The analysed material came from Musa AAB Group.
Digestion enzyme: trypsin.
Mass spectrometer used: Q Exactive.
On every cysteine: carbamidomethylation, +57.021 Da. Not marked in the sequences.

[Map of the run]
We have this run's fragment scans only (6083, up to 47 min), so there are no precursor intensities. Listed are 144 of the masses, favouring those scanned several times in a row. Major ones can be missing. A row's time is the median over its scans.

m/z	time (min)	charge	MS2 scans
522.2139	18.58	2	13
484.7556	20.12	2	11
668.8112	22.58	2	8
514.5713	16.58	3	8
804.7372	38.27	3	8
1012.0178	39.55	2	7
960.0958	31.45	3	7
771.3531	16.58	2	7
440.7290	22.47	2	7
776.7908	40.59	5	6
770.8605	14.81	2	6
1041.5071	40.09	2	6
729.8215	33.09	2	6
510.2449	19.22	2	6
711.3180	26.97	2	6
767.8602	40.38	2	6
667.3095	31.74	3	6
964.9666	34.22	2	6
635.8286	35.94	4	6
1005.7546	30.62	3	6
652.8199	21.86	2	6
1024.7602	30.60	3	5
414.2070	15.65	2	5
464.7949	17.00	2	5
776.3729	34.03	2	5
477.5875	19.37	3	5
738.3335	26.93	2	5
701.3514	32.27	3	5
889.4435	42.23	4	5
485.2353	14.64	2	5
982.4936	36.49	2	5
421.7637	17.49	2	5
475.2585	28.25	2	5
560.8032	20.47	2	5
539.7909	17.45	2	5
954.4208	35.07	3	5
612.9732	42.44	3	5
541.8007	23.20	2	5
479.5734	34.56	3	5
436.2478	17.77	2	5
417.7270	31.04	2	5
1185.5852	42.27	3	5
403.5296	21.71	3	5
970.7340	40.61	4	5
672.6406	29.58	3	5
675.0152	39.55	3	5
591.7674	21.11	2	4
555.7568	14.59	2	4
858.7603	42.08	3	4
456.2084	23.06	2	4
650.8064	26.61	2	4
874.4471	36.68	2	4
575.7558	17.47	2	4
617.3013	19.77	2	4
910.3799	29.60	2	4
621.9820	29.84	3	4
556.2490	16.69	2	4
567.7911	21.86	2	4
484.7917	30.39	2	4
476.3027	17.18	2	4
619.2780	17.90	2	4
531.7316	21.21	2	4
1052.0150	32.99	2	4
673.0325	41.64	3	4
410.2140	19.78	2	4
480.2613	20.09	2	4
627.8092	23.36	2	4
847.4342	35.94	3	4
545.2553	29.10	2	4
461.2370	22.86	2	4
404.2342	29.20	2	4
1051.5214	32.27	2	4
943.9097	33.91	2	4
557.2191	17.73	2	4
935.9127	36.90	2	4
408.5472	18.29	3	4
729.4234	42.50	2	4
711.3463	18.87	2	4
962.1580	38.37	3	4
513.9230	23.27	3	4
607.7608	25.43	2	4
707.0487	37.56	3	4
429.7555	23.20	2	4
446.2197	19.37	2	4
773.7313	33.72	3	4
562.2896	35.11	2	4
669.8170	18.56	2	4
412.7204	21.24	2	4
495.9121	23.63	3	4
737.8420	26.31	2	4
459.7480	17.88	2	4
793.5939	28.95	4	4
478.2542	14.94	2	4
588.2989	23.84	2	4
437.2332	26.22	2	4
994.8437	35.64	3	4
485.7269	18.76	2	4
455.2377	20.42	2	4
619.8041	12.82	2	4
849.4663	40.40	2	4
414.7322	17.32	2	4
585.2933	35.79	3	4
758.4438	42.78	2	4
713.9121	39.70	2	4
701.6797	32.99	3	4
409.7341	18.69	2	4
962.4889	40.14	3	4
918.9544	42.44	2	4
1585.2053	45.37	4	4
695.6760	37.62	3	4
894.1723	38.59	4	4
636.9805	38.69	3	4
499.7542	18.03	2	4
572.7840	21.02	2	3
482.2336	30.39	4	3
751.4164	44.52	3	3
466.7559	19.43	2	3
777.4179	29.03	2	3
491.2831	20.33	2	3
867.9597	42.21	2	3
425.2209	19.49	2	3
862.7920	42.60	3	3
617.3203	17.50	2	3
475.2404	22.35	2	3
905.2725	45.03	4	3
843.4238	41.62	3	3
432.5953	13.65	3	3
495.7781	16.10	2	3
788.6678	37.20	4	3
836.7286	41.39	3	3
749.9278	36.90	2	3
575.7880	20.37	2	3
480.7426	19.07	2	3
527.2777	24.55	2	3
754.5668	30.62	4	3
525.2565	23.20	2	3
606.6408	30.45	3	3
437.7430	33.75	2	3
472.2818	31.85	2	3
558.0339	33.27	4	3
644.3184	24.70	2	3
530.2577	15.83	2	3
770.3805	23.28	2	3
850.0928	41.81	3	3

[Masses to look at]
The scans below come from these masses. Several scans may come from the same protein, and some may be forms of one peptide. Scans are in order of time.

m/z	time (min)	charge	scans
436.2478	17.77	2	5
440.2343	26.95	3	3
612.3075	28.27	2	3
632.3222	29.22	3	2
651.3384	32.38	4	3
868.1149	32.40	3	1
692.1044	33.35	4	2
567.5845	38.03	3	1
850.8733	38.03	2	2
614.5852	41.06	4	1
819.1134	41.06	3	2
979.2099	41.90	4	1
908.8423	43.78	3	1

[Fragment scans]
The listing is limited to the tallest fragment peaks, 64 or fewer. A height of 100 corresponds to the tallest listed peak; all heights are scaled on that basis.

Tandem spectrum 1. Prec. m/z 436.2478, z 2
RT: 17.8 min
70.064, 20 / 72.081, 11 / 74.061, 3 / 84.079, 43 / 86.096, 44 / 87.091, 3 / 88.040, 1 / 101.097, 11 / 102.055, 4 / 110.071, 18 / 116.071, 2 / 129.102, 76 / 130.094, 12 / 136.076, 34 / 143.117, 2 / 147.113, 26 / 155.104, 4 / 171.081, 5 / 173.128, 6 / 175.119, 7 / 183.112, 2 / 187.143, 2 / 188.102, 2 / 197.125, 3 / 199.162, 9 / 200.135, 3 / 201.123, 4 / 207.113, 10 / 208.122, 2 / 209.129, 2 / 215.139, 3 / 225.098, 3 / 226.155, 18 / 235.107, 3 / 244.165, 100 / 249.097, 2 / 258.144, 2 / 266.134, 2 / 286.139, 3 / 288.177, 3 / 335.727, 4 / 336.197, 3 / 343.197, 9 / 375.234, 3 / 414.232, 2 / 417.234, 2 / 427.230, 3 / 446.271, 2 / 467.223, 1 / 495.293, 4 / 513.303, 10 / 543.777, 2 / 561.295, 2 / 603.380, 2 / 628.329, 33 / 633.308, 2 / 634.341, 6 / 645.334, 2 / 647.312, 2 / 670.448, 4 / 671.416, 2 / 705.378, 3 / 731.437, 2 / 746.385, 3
Suggested sequence: DGLKVDPK (0.95)
From: Adenosylhomocysteinase (GSMUA_220120.1, A0A804KET5, Musa acuminata)
Matched peaks: P immonium at 70.06 | V immonium at 72.08 | L/I immonium at 86.10 | a1 at 88.04 | y1-H2O at 129.10 | y1 at 147.11 | y2-H2O at 226.16 | y2 at 244.17 | a3 at 258.14 | b3 at 286.14 | int KVD at 343.20 | b4 at 414.23 | b5-H2O at 495.29 | b5 at 513.30 | b6 at 628.33

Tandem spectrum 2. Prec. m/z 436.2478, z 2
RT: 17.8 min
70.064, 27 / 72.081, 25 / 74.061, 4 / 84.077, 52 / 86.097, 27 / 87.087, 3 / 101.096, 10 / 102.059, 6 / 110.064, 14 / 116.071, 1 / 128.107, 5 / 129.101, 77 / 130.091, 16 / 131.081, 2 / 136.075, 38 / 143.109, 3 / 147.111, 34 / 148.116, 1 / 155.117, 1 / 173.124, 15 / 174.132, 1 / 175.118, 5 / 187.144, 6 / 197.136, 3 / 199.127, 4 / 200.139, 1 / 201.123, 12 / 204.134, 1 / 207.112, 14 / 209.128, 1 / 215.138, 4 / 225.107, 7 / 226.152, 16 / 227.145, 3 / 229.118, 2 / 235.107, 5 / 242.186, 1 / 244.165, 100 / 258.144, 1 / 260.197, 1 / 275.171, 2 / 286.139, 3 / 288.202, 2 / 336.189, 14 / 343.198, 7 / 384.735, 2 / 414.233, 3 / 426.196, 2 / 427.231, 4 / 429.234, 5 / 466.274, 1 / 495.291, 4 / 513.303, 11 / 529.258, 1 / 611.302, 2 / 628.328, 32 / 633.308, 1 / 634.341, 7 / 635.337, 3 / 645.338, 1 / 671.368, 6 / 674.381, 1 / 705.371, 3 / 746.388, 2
Same precursor as scan 1 and at about the same time. Shared peaks include that scan's b3, b4, b5, b6, y1 and y2.
Suggested sequence: DGLKVDPK (0.95)
From: Adenosylhomocysteinase (GSMUA_220120.1, A0A804KET5, Musa acuminata)
Matched peaks: P immonium at 70.06 | V immonium at 72.08 | L/I immonium at 86.10 | y1-H2O at 129.10 | y1 at 147.11 | y1 isotope at 148.12 | y2-H2O at 226.15 | y2 at 244.17 | a3 at 258.14 | b3 at 286.14 | int KVD at 343.20 | b4 at 414.23 | b5-H2O at 495.29 | b5 at 513.30 | b6-NH3 at 611.30 | b6 at 628.33

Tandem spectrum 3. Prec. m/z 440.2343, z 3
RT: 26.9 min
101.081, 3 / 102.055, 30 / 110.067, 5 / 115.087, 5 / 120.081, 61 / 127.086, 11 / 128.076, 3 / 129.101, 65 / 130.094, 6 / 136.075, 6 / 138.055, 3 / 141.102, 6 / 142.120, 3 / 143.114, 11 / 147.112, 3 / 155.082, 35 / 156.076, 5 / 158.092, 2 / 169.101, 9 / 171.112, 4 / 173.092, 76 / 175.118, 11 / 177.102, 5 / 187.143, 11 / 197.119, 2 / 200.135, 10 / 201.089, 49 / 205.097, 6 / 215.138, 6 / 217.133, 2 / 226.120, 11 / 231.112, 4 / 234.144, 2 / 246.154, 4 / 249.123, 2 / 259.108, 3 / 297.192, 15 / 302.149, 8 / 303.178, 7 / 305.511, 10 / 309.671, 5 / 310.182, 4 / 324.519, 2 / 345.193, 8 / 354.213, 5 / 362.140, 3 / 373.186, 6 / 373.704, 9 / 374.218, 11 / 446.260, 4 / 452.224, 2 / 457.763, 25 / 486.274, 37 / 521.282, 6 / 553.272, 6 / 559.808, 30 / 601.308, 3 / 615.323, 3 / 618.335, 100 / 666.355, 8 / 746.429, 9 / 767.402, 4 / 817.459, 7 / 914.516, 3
Suggested sequence: AEFGPAKPFAGAR (0.99)
From: Adenosylhomocysteinase (GSMUA_220120.1, A0A804KET5, Musa acuminata)
Matched peaks: E immonium at 102.06 | F immonium at 120.08 | int GP-CO at 127.09 | int GP at 155.08 | y1-NH3 at 158.09 | a2 at 173.09 | y1 at 175.12 | int FG-CO at 177.10 | b2 at 201.09 | int FG at 205.10 | int GPA at 226.12 | y2 at 246.15 | int PAK at 297.19 | int FGP at 302.15 | y3 at 303.18 | y6 2+ at 309.67 | y10 3+ at 324.52 | int GPAK at 354.21 | int FGPA at 373.19 | y4 at 374.22 | y9 2+ at 457.76 | y10 2+ at 486.27 | y5 at 521.28 | y11 2+ at 559.81 | y6-NH3 at 601.31 | y12-H2O 2+ at 615.32 | y6 at 618.34 | y7 at 746.43 | y8 at 817.46 | y9 at 914.52

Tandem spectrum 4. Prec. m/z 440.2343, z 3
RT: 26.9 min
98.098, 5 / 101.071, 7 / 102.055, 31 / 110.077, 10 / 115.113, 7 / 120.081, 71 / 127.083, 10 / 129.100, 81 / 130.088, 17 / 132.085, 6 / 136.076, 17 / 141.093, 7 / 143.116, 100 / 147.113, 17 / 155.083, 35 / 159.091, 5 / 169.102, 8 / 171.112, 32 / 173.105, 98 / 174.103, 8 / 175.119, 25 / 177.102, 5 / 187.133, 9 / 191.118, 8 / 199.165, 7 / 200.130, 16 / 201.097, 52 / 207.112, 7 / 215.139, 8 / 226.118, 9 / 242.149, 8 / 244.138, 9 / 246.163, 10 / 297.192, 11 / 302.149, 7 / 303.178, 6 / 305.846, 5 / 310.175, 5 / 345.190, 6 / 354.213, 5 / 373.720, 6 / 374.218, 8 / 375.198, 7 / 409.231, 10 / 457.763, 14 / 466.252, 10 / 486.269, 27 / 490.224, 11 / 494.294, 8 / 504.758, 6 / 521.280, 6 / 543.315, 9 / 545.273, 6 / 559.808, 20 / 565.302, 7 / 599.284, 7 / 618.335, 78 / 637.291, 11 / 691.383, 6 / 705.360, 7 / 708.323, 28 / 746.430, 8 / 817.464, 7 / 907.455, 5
Same precursor as scan 3 and at about the same time. The peaks in common include that scan's y4, y5, y6, y7, y8, y9 2+, y10 2+ and y11 2+.
Suggested sequence: AEFGPAKPFAGAR (0.99)
From: Adenosylhomocysteinase (GSMUA_220120.1, A0A804KET5, Musa acuminata)
Matched peaks: E immonium at 102.06 | F immonium at 120.08 | y1 at 175.12 | int GPA at 226.12 | int PAK at 297.19 | int FGP at 302.15 | y3 at 303.18 | int GPAK at 354.21 | y7 2+ at 373.72 | y4 at 374.22 | y8 2+ at 409.23 | y9 2+ at 457.76 | y10 2+ at 486.27 | y5 at 521.28 | y11 2+ at 559.81 | y6 at 618.34 | y7 at 746.43 | y8 at 817.46

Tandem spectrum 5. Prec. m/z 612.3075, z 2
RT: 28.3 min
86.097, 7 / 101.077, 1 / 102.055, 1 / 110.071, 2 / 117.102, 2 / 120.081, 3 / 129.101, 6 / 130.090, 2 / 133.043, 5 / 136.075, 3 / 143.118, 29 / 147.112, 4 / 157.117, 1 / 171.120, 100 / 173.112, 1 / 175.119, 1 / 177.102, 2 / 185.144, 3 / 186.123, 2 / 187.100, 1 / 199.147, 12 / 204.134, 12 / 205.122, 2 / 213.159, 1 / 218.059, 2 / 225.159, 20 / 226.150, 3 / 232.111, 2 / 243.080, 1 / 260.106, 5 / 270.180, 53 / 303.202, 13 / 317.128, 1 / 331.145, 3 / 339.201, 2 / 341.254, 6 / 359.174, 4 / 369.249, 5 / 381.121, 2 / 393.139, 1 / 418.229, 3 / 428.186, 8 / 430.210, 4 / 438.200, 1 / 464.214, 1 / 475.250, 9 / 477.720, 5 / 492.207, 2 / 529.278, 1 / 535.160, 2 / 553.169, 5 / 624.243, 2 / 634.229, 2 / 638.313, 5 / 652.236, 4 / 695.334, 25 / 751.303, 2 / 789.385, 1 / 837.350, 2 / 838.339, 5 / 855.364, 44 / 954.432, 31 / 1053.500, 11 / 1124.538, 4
Suggested sequence: VAVVCGYGDVGK (0.99)
From: Adenosylhomocysteinase (GSMUA_220120.1, A0A804KET5, Musa acuminata)
Matched peaks: y1-H2O at 129.10 | C(cam) immonium at 133.04 | Y immonium at 136.08 | a2 at 143.12 | y1 at 147.11 | y2-H2O at 186.12 | y2 at 204.13 | int CG at 218.06 | int VC-CO at 232.11 | int VC at 260.11 | b3 at 270.18 | y3 at 303.20 | int VCG at 317.13 | a4 at 341.25 | int VVC at 359.17 | b4 at 369.25 | int CGY at 381.12 | int GYGD at 393.14 | y4 at 418.23 | y8 2+ at 428.19 | int AVVC at 430.21 | y5 at 475.25 | y9 2+ at 477.72 | b5 at 529.28 | y6 at 638.31 | y7 at 695.33 | y8-H2O at 837.35 | y8-NH3 at 838.34 | y8 at 855.36 | y9 at 954.43 | y10 at 1053.50 | y11 at 1124.54

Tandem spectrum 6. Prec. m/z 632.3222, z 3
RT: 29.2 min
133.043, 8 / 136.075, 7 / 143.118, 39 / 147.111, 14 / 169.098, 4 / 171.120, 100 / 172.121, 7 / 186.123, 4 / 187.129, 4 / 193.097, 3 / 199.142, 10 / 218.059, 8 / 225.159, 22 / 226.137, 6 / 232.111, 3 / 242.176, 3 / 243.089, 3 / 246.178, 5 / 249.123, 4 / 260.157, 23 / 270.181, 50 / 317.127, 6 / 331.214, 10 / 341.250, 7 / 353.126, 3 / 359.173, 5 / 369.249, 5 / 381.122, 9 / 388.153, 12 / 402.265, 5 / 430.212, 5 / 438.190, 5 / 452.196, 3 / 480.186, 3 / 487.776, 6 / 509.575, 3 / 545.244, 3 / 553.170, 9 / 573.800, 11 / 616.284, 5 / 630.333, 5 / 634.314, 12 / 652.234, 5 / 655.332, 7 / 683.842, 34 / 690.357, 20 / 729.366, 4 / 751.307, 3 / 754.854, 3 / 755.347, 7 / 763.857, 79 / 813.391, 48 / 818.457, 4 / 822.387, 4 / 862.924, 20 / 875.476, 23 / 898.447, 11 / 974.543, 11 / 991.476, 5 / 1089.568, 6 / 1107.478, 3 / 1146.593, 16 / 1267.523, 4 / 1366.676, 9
Compared with scan 5, the neutral mass is about 671.34 Da heavier. The peaks in common include scan 5's b3, b4 and y1. Shifted by that mass: that scan's y2 to 875.48 (y9 here), y3 to 974.54 (y10 here), y4 to 1089.57 (y11 here), y5 to 1146.59 (y12 here), y7 to 1366.68 (y14 here).
Suggested sequence: VAVVCGYGDVGKGCAAALK (0.99)
From: Adenosylhomocysteinase (GSMUA_220120.1, A0A804KET5, Musa acuminata)
Matched peaks: C(cam) immonium at 133.04 | Y immonium at 136.08 | a2 at 143.12 | y1 at 147.11 | int GK at 186.12 | int CG at 218.06 | b3 at 270.18 | int VCG at 317.13 | int VVC at 359.17 | b4 at 369.25 | int CGY at 381.12 | int AVVC at 430.21 | y10 2+ at 487.78 | y12 2+ at 573.80 | y13 2+ at 655.33 | y14 2+ at 683.84 | y7 at 690.36 | y15-H2O 2+ at 754.85 | y15-NH3 2+ at 755.35 | y15 2+ at 763.86 | y16 2+ at 813.39 | y8 at 818.46 | y17 2+ at 862.92 | y9 at 875.48 | y18 2+ at 898.45 | y10 at 974.54 | y11 at 1089.57 | y12 at 1146.59 | y14 at 1366.68

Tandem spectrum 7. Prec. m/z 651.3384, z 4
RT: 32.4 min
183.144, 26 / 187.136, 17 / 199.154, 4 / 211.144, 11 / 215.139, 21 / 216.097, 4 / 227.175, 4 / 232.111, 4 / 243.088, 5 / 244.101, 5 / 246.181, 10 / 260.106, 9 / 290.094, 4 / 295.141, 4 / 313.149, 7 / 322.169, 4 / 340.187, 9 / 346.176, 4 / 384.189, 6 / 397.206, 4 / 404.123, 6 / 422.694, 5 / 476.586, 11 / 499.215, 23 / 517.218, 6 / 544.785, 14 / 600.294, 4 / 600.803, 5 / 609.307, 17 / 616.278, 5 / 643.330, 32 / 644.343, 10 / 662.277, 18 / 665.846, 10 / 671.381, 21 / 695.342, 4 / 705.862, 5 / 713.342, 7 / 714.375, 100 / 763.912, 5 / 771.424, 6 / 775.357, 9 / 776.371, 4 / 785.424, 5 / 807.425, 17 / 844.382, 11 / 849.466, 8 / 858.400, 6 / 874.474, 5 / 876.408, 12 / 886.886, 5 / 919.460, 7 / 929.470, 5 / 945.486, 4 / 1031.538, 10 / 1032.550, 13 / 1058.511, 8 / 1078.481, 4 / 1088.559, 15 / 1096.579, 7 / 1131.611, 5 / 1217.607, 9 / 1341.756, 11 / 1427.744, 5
Suggested sequence: LTPSQADYISVPIEGPYKPAHYR (0.99)
From: Adenosylhomocysteinase (GSMUA_220120.1, A0A804KET5, Musa acuminata)
Matched peaks: int PI at 211.14 | b2 at 215.14 | int SQ at 216.10 | int PSQ-H2O at 295.14 | int PSQ at 313.15 | y5 2+ at 322.17 | int PIE at 340.19 | int PSQA at 384.19 | int PIEG at 397.21 | y12 3+ at 476.59 | int PSQAD at 499.22 | y9 2+ at 544.79 | y10-H2O 2+ at 600.29 | y10 2+ at 609.31 | y5 at 643.33 | int PSQADY at 662.28 | y11 2+ at 665.85 | b7-H2O at 695.34 | y12-NH3 2+ at 705.86 | b7 at 713.34 | y12 2+ at 714.38 | y13 2+ at 763.91 | y6 at 771.42 | y14 2+ at 807.43 | b8-H2O at 858.40 | b8 at 876.41 | y8 at 1031.54 | b10-H2O at 1058.51 | y9 at 1088.56 | y10 at 1217.61 | y12 at 1427.74

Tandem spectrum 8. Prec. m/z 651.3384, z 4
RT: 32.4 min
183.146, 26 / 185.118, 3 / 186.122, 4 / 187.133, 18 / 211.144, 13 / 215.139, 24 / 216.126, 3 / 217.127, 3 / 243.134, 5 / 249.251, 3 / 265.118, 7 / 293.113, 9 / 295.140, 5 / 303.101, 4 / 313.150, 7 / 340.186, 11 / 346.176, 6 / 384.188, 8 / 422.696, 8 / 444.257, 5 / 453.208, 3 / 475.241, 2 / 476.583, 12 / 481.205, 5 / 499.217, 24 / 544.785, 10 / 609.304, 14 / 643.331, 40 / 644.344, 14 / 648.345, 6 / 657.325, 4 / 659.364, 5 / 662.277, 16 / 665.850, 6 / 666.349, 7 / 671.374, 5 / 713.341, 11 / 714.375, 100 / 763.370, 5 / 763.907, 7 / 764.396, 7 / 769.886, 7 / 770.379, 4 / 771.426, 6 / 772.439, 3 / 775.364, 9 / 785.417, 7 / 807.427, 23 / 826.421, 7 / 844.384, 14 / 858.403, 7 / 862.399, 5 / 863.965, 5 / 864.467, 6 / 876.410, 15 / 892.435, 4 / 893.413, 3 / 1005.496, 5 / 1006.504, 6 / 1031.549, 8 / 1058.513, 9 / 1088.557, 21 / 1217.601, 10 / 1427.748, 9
Same precursor as scan 7 and at about the same time. The peaks in common include scan 7's y10, y10 2+, y11 2+, y12, y12 2+, y12 3+, y13 2+ and y14 2+.
Suggested sequence: LTPSQADYISVPIEGPYKPAHYR (0.99)
From: Adenosylhomocysteinase (GSMUA_220120.1, A0A804KET5, Musa acuminata)
Matched peaks: int PI at 211.14 | b2 at 215.14 | int IE at 243.13 | int PSQ-H2O at 295.14 | int PSQ at 313.15 | int PIE at 340.19 | int PSQA at 384.19 | y3 at 475.24 | y12 3+ at 476.58 | int PSQAD at 499.22 | y9 2+ at 544.79 | y10 2+ at 609.30 | y5 at 643.33 | y11-NH3 2+ at 657.33 | int PSQADY at 662.28 | y11 2+ at 665.85 | y11 2+ isotope at 666.35 | b7 at 713.34 | y12 2+ at 714.38 | y13 2+ at 763.91 | y20 3+ at 764.40 | y6 at 771.43 | y14 2+ at 807.43 | b8-H2O at 858.40 | y15 2+ at 863.97 | y15 2+ isotope at 864.47 | b8 at 876.41 | y8 at 1031.55 | b10-H2O at 1058.51 | y9 at 1088.56 | y10 at 1217.60 | y12 at 1427.75

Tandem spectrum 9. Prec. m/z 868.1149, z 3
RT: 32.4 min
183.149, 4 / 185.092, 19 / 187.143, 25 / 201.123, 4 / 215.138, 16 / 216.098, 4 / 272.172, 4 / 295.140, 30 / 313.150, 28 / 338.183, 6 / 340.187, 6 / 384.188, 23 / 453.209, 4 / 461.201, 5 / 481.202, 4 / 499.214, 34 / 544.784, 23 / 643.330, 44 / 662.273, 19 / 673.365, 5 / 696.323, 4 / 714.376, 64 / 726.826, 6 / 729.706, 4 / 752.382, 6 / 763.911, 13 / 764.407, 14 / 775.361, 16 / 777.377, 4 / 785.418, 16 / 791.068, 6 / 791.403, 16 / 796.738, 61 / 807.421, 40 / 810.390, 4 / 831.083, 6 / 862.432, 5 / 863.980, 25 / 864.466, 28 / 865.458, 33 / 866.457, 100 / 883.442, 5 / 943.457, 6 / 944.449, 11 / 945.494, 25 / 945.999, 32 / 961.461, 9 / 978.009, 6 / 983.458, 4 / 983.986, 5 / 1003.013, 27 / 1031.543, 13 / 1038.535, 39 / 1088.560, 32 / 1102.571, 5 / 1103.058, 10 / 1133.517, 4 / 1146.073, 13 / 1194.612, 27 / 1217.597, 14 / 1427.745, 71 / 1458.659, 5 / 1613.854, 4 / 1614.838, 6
Same neutral mass as scan 7, in a different charge state and at about the same time. Recurring here: that scan's y8, y9, y9 2+, y10, y12, y12 2+, y13 2+ and y14 2+.
Suggested sequence: LTPSQADYISVPIEGPYKPAHYR (0.99)
From: Adenosylhomocysteinase (GSMUA_220120.1, A0A804KET5, Musa acuminata)
Matched peaks: int PS at 185.09 | a2 at 187.14 | int IS at 201.12 | b2 at 215.14 | int SQ at 216.10 | int PSQ-H2O at 295.14 | int PSQ at 313.15 | y2 at 338.18 | int PIE at 340.19 | int PSQA at 384.19 | int PSQAD at 499.21 | y9 2+ at 544.78 | y5 at 643.33 | b7-NH3 at 696.32 | y12 2+ at 714.38 | y13 2+ at 763.91 | y13 2+ isotope at 764.41 | y21 3+ at 796.74 | y14 2+ at 807.42 | parent-NH3 3+ at 862.43 | y15 2+ at 863.98 | y16 2+ at 945.49 | y16 2+ isotope at 946.00 | y17 2+ at 1003.01 | y8 at 1031.54 | y18 2+ at 1038.54 | y9 at 1088.56 | y19 2+ at 1102.57 | y20 2+ at 1146.07 | y21 2+ at 1194.61 | y10 at 1217.60 | y12 at 1427.75 | y14 at 1613.85

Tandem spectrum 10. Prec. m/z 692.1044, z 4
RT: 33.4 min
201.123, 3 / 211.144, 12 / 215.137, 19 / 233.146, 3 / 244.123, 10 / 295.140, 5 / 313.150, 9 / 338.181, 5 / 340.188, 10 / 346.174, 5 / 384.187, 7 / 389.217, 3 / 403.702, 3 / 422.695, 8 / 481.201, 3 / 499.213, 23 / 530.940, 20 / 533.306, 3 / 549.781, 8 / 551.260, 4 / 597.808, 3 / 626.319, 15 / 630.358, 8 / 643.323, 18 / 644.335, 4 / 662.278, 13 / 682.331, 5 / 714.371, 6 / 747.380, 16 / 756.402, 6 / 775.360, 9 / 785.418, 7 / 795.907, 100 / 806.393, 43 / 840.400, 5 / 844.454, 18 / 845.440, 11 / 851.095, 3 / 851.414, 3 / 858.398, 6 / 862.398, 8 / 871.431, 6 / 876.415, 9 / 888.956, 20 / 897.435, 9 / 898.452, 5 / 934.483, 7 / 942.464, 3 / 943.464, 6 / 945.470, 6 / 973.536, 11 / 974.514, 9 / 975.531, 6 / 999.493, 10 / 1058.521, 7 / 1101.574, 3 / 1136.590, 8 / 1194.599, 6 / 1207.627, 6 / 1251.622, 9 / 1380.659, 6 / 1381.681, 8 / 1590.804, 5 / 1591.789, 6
Compared with scan 7, this peptide measures about 163.06 Da heavier. Recurring here: scan 7's b2 and b8. Moved by the same mass, divided by the ion's charge: scan 7's y5 to 806.39 (y6 here), y5 2+ to 403.70 (y6 2+ here), y6 to 934.48 (y7 here), y8 to 1194.60 (y9 here), y9 to 1251.62 (y10 here).
Suggested sequence: LTPSQADYISVPIEGPYKPAHYRY (0.99)
From: Adenosylhomocysteinase (GSMUA_220120.1, A0A804KET5, Musa acuminata)
Matched peaks: int IS at 201.12 | int PI at 211.14 | b2 at 215.14 | int PSQ-H2O at 295.14 | int PSQ at 313.15 | y2 at 338.18 | int PIE at 340.19 | int PSQA at 384.19 | int PYK at 389.22 | y6 2+ at 403.70 | int PSQAD at 499.21 | y13 3+ at 530.94 | y9 2+ at 597.81 | y10 2+ at 626.32 | int PSQADY at 662.28 | y11-NH3 2+ at 682.33 | y12 2+ at 747.38 | y13 2+ at 795.91 | y6 at 806.39 | y14 2+ at 845.44 | y22 3+ at 851.10 | b8-H2O at 858.40 | b8 at 876.42 | y15 2+ at 888.96 | y7 at 934.48 | b10-H2O at 1058.52 | y9 at 1194.60 | y10 at 1251.62 | y11 at 1380.66 | y13 at 1590.80

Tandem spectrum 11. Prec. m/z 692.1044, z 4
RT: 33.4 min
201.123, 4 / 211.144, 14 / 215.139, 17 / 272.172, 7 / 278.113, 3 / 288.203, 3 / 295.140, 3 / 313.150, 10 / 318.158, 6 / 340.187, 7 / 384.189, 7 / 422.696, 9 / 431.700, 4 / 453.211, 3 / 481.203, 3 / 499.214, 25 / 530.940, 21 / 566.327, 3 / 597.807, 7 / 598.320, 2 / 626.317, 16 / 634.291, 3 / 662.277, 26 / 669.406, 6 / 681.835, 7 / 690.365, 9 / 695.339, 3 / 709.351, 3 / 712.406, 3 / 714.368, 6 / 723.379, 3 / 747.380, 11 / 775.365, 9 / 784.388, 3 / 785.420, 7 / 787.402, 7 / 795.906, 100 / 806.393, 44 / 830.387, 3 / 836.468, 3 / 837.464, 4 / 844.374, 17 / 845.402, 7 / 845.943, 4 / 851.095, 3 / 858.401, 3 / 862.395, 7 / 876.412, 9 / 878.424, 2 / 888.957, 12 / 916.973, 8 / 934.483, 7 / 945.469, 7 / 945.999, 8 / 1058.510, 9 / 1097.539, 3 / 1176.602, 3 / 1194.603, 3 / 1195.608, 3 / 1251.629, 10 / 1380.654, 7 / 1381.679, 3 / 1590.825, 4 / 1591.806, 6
Same precursor as scan 10 and at about the same time. Shared peaks include that scan's y10, y10 2+, y11, y12 2+, y13 2+, y13 3+, y15 2+ and y22 3+.
Suggested sequence: LTPSQADYISVPIEGPYKPAHYRY (0.99)
From: Adenosylhomocysteinase (GSMUA_220120.1, A0A804KET5, Musa acuminata)
Matched peaks: int IS at 201.12 | int PI at 211.14 | b2 at 215.14 | int PSQ-H2O at 295.14 | int PSQ at 313.15 | int PIE at 340.19 | int PSQA at 384.19 | int PSQAD at 499.21 | y13 3+ at 530.94 | y9 2+ at 597.81 | b6 at 598.32 | y10 2+ at 626.32 | int PSQADY at 662.28 | y11-H2O 2+ at 681.84 | b7-H2O at 695.34 | y12 2+ at 747.38 | y13-NH3 2+ at 787.40 | y13 2+ at 795.91 | y6 at 806.39 | y22 3+ at 851.10 | b8-H2O at 858.40 | b8 at 876.41 | y15 2+ at 888.96 | y7 at 934.48 | b10-H2O at 1058.51 | y9 at 1194.60 | y9 isotope at 1195.61 | y10 at 1251.63 | y11 at 1380.65

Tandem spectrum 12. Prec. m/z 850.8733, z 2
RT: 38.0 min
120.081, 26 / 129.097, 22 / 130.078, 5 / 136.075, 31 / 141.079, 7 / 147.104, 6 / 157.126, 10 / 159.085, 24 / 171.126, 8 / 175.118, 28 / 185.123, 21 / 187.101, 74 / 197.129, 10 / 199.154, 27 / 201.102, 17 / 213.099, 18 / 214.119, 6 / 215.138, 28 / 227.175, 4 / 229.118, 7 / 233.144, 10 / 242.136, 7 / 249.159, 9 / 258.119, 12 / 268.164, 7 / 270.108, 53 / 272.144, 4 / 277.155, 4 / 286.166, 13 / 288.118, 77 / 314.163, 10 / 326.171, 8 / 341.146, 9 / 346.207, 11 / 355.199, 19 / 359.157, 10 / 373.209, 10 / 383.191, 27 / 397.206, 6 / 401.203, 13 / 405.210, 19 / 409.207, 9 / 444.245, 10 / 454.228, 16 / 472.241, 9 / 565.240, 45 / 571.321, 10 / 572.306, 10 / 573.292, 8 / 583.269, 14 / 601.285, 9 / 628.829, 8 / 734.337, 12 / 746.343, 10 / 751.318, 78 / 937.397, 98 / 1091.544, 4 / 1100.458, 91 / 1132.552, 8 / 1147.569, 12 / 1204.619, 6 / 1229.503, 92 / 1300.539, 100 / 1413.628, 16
Suggested sequence: GETLAEYWWCTER (0.99)
From: Adenosylhomocysteinase (GSMUA_220120.1, A0A804KET5, Musa acuminata)
Matched peaks: Y immonium at 136.08 | y1 at 175.12 | int TL-H2O at 197.13 | int TL at 215.14 | b3-H2O at 270.11 | b3 at 288.12 | a4 at 373.21 | b4-H2O at 383.19 | b4 at 401.20 | y3 at 405.21 | a5 at 444.25 | b5-H2O at 454.23 | b5 at 472.24 | y4 at 565.24 | b6-H2O at 583.27 | b6 at 601.29 | b7-H2O at 746.34 | y5 at 751.32 | y6 at 937.40 | y7 at 1100.46 | y8 at 1229.50 | y9 at 1300.54 | y10 at 1413.63

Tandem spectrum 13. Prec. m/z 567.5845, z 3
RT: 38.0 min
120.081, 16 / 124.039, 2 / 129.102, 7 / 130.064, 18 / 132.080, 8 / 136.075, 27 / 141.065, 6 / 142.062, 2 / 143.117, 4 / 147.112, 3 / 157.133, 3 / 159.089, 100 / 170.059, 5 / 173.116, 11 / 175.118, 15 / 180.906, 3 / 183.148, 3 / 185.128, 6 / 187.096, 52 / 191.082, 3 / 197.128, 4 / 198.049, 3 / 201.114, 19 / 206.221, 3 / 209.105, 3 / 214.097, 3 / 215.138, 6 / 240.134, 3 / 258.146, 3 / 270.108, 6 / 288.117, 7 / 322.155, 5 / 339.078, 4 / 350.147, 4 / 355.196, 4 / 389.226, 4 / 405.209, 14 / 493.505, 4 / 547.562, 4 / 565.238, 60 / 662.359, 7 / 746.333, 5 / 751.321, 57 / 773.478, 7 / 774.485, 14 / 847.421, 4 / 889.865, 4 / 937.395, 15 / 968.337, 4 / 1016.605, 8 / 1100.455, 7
The same neutral mass as scan 12, at another charge and at about the same time. Shared peaks include that scan's b3, y1, y3, y4, y5, y6 and y7.
Suggested sequence: GETLAEYWWCTER (0.99)
From: Adenosylhomocysteinase (GSMUA_220120.1, A0A804KET5, Musa acuminata)
Matched peaks: Y immonium at 136.08 | int LA-CO at 157.13 | W immonium at 159.09 | y1 at 175.12 | int LA at 185.13 | int TL-H2O at 197.13 | int TL at 215.14 | b3-H2O at 270.11 | b3 at 288.12 | int YW-CO at 322.16 | int YW at 350.15 | y3 at 405.21 | y4 at 565.24 | b7-H2O at 746.33 | y5 at 751.32 | y6 at 937.40 | y7 at 1100.46

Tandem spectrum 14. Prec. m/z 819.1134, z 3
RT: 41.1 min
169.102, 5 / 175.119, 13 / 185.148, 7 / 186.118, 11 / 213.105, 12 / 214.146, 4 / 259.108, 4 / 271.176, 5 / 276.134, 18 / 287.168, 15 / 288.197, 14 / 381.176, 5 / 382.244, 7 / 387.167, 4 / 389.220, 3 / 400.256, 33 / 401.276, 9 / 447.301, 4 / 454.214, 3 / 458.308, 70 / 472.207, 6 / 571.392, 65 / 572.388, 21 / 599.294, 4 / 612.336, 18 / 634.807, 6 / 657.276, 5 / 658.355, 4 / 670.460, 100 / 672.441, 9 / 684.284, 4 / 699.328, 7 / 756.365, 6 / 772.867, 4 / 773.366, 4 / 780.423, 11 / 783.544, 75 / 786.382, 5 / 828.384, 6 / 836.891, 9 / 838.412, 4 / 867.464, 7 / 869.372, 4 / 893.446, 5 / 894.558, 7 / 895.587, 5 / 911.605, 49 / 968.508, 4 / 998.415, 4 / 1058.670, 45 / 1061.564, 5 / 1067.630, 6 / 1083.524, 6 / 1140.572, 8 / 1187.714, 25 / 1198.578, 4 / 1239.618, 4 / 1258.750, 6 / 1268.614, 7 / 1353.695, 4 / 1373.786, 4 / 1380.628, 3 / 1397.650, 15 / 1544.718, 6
Suggested sequence: TGKLPDPASTDNAEFQIVLGIIR (0.50); else TGKLPDPASTDNAEFQIVLGLIR (0.50)
The sequence fits with Ile and with Leu.
From: Adenosylhomocysteinase (GSMUA_220120.1, A0A804KET5, Musa acuminata)
Matched peaks, assuming the first: y1 at 175.12 | y2-NH3 at 271.18 | int FQ at 276.13 | b3 at 287.17 | int PDPA at 381.18 | b4-H2O at 382.24 | int FQI at 389.22 | b4 at 400.26 | y4 at 458.31 | y5 at 571.39 | b12 2+ at 599.29 | b6 at 612.34 | b13 2+ at 634.81 | y6 at 670.46 | b14 2+ at 699.33 | b15 2+ at 772.87 | b15 2+ isotope at 773.37 | b8 at 780.42 | y7 at 783.54 | b16-NH3 2+ at 828.38 | b16 2+ at 836.89 | b9 at 867.46 | b17 2+ at 893.45 | y8 at 911.61 | b10 at 968.51 | y9 at 1058.67 | b11 at 1083.52 | y10 at 1187.71 | y11 at 1258.75 | b13 at 1268.61 | b14-NH3 at 1380.63 | b14 at 1397.65 | b15 at 1544.72

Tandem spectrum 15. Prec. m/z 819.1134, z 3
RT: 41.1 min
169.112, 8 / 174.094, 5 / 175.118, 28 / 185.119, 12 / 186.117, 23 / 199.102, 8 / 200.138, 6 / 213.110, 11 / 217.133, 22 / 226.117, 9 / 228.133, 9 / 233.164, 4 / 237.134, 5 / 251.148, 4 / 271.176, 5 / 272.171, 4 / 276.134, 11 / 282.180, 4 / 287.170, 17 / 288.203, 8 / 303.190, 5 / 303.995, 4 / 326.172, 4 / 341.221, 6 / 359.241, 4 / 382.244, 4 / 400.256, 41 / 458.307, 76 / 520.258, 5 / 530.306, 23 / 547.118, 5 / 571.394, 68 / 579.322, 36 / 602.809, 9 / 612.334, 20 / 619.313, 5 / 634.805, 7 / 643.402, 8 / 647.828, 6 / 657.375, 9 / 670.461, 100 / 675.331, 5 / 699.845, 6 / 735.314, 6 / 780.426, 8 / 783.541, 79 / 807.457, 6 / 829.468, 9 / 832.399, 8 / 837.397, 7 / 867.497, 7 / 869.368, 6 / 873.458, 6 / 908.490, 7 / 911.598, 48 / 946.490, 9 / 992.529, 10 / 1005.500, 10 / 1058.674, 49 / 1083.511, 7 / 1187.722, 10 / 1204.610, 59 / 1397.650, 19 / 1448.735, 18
Suggested sequence: TGKLPDPASTDNAEFQIVLGIIR (0.50); else TGKLPDPASTDNAEFQIVLGLIR (0.50)
The sequence fits with Ile and with Leu.
From: Adenosylhomocysteinase (GSMUA_220120.1, A0A804KET5, Musa acuminata)
Matched peaks, assuming the first: y1 at 175.12 | y2-NH3 at 271.18 | int FQ at 276.13 | b3 at 287.17 | y2 at 288.20 | int LPD at 326.17 | b4-H2O at 382.24 | b4 at 400.26 | y4 at 458.31 | y5 at 571.39 | b6 at 612.33 | b13 2+ at 634.81 | y6 at 670.46 | b8 at 780.43 | y7 at 783.54 | y8 at 911.60 | y9 at 1058.67 | b11 at 1083.51 | y10 at 1187.72 | b14 at 1397.65

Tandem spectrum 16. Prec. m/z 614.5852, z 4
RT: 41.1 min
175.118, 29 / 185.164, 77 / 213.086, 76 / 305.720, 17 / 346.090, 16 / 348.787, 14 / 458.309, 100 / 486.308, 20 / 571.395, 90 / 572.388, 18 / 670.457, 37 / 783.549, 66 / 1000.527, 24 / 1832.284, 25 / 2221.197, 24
Suggested sequence: TGKLPDPASTDNAEFQIVLGIIR (0.30); else TGKLPDPASTDNAEFQIVLGLIR (0.30)
The sequence fits with Ile and with Leu.
From: Adenosylhomocysteinase (GSMUA_220120.1, A0A804KET5, Musa acuminata), if the peptide is right
Matched peaks, assuming the first: y1 at 175.12 | int PD at 213.09 | y4 at 458.31 | y5 at 571.40 | y6 at 670.46 | y7 at 783.55

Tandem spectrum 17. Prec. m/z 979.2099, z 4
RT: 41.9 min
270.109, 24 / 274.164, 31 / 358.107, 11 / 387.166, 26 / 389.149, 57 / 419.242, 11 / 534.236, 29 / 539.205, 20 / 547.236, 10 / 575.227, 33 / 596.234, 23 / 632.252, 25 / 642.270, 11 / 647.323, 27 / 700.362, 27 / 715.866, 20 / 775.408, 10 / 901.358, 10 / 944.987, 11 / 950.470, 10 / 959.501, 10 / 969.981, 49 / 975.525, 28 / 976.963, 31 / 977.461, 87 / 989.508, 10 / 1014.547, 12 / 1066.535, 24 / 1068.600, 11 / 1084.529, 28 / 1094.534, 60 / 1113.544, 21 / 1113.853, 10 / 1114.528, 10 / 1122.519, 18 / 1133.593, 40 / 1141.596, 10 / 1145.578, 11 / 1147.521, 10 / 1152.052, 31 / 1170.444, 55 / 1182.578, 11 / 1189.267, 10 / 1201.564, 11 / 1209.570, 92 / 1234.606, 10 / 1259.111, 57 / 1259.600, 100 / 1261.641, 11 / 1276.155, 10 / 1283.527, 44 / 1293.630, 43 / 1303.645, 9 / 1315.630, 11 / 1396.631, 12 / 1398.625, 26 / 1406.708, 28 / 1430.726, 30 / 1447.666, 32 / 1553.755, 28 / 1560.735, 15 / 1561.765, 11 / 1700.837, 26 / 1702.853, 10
Suggested sequence: CLDWGPN[Deamidated]GGPDLIVDDGGDATLLIHEGVKAEEEYEK via the M+1 peak (0.90)
From: Adenosylhomocysteinase (GSMUA_220120.1, A0A804KET5, Musa acuminata)
Matched peaks: int GPN[Deamidated] at 270.11 | b3 at 389.15 | int PN[Deamidated]GGPD at 539.21 | a4 at 547.24 | b4 at 575.23 | b5 at 632.25 | b8 at 901.36 | y20 2+ at 1094.53 | y32 3+ at 1113.54 | y21 2+ at 1152.05 | b11 at 1170.44 | y22 2+ at 1209.57 | y23 2+ at 1259.11 | b12 at 1283.53 | y24 2+ at 1315.63 | b13 at 1396.63 | y12 at 1447.67 | y13 at 1560.74

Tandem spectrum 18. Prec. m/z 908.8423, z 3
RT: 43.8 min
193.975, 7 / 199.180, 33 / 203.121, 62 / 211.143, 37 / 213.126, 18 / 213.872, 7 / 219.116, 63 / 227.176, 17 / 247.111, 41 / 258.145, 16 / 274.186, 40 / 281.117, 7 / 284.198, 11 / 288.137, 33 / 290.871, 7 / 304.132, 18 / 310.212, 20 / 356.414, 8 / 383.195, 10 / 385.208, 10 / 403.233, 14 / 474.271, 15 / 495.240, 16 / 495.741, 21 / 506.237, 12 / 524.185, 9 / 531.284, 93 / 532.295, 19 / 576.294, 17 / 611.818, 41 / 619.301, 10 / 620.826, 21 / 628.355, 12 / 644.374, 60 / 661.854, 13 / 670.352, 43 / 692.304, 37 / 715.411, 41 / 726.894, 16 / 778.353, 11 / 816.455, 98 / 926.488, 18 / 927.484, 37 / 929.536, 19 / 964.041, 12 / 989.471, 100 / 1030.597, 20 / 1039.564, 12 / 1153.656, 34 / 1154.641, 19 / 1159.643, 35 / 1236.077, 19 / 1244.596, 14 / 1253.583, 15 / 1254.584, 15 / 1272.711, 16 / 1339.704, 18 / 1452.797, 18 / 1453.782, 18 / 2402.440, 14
Suggested sequence: ISGSLHMTIQTAVLIETLTALGAEVR (0.90)
From: Adenosylhomocysteinase (GSMUA_220120.1, A0A804KET5, Musa acuminata)
Matched peaks: int LI-CO at 199.18 | int LI at 227.18 | b3 at 258.15 | y2 at 274.19 | int AVL at 284.20 | y3 at 403.23 | y4 at 474.27 | y5 at 531.28 | b11-H2O 2+ at 576.29 | b12-H2O 2+ at 611.82 | b12 2+ at 620.83 | y12-NH3 2+ at 628.36 | y6 at 644.37 | b13-NH3 2+ at 661.85 | b13 2+ at 670.35 | y7 at 715.41 | b14 2+ at 726.89 | y8 at 816.46 | y9 at 929.54 | y10 at 1030.60 | y11 at 1159.64 | y12 at 1272.71 | b13 at 1339.70 | b14 at 1452.80

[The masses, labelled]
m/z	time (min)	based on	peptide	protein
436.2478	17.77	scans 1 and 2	DGLKVDPK	Adenosylhomocysteinase (A0A804KET5)
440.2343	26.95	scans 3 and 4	AEFGPAKPFAGAR	Adenosylhomocysteinase (A0A804KET5)
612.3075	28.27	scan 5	VAVVCGYGDVGK	Adenosylhomocysteinase (A0A804KET5)
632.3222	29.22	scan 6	VAVVCGYGDVGKGCAAALK	Adenosylhomocysteinase (A0A804KET5)
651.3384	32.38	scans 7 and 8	LTPSQADYISVPIEGPYKPAHYR	Adenosylhomocysteinase (A0A804KET5)
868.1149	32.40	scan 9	LTPSQADYISVPIEGPYKPAHYR	Adenosylhomocysteinase (A0A804KET5)
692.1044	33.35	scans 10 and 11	LTPSQADYISVPIEGPYKPAHYRY	Adenosylhomocysteinase (A0A804KET5)
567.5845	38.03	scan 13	GETLAEYWWCTER	Adenosylhomocysteinase (A0A804KET5)
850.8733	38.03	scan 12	GETLAEYWWCTER	Adenosylhomocysteinase (A0A804KET5)
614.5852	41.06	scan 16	TGKLPDPASTDNAEFQIVLGIIR (only a guess)	Adenosylhomocysteinase (A0A804KET5), if the peptide is right
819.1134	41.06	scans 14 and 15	TGKLPDPASTDNAEFQIVLGIIR (I or L uncertain)	Adenosylhomocysteinase (A0A804KET5)
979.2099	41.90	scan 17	CLDWGPN[Deamidated]GGPDLIVDDGGDATLLIHEGVKAEEEYEK via the M+1 peak	Adenosylhomocysteinase (A0A804KET5)
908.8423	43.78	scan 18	ISGSLHMTIQTAVLIETLTALGAEVR	Adenosylhomocysteinase (A0A804KET5)

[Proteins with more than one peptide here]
- Scans 1, 2, 3, 4, 5, 6, 7, 8, 9, 10, 11, 12, 13, 14, 15, 17 and 18: 10 peptides of Adenosylhomocysteinase (GSMUA_220120.1, A0A804KET5, Musa acuminata). These scans cover residues 44-82, 111-190, 264-282 and 462-485 of its 485 residues. Scan 16 may belong here too.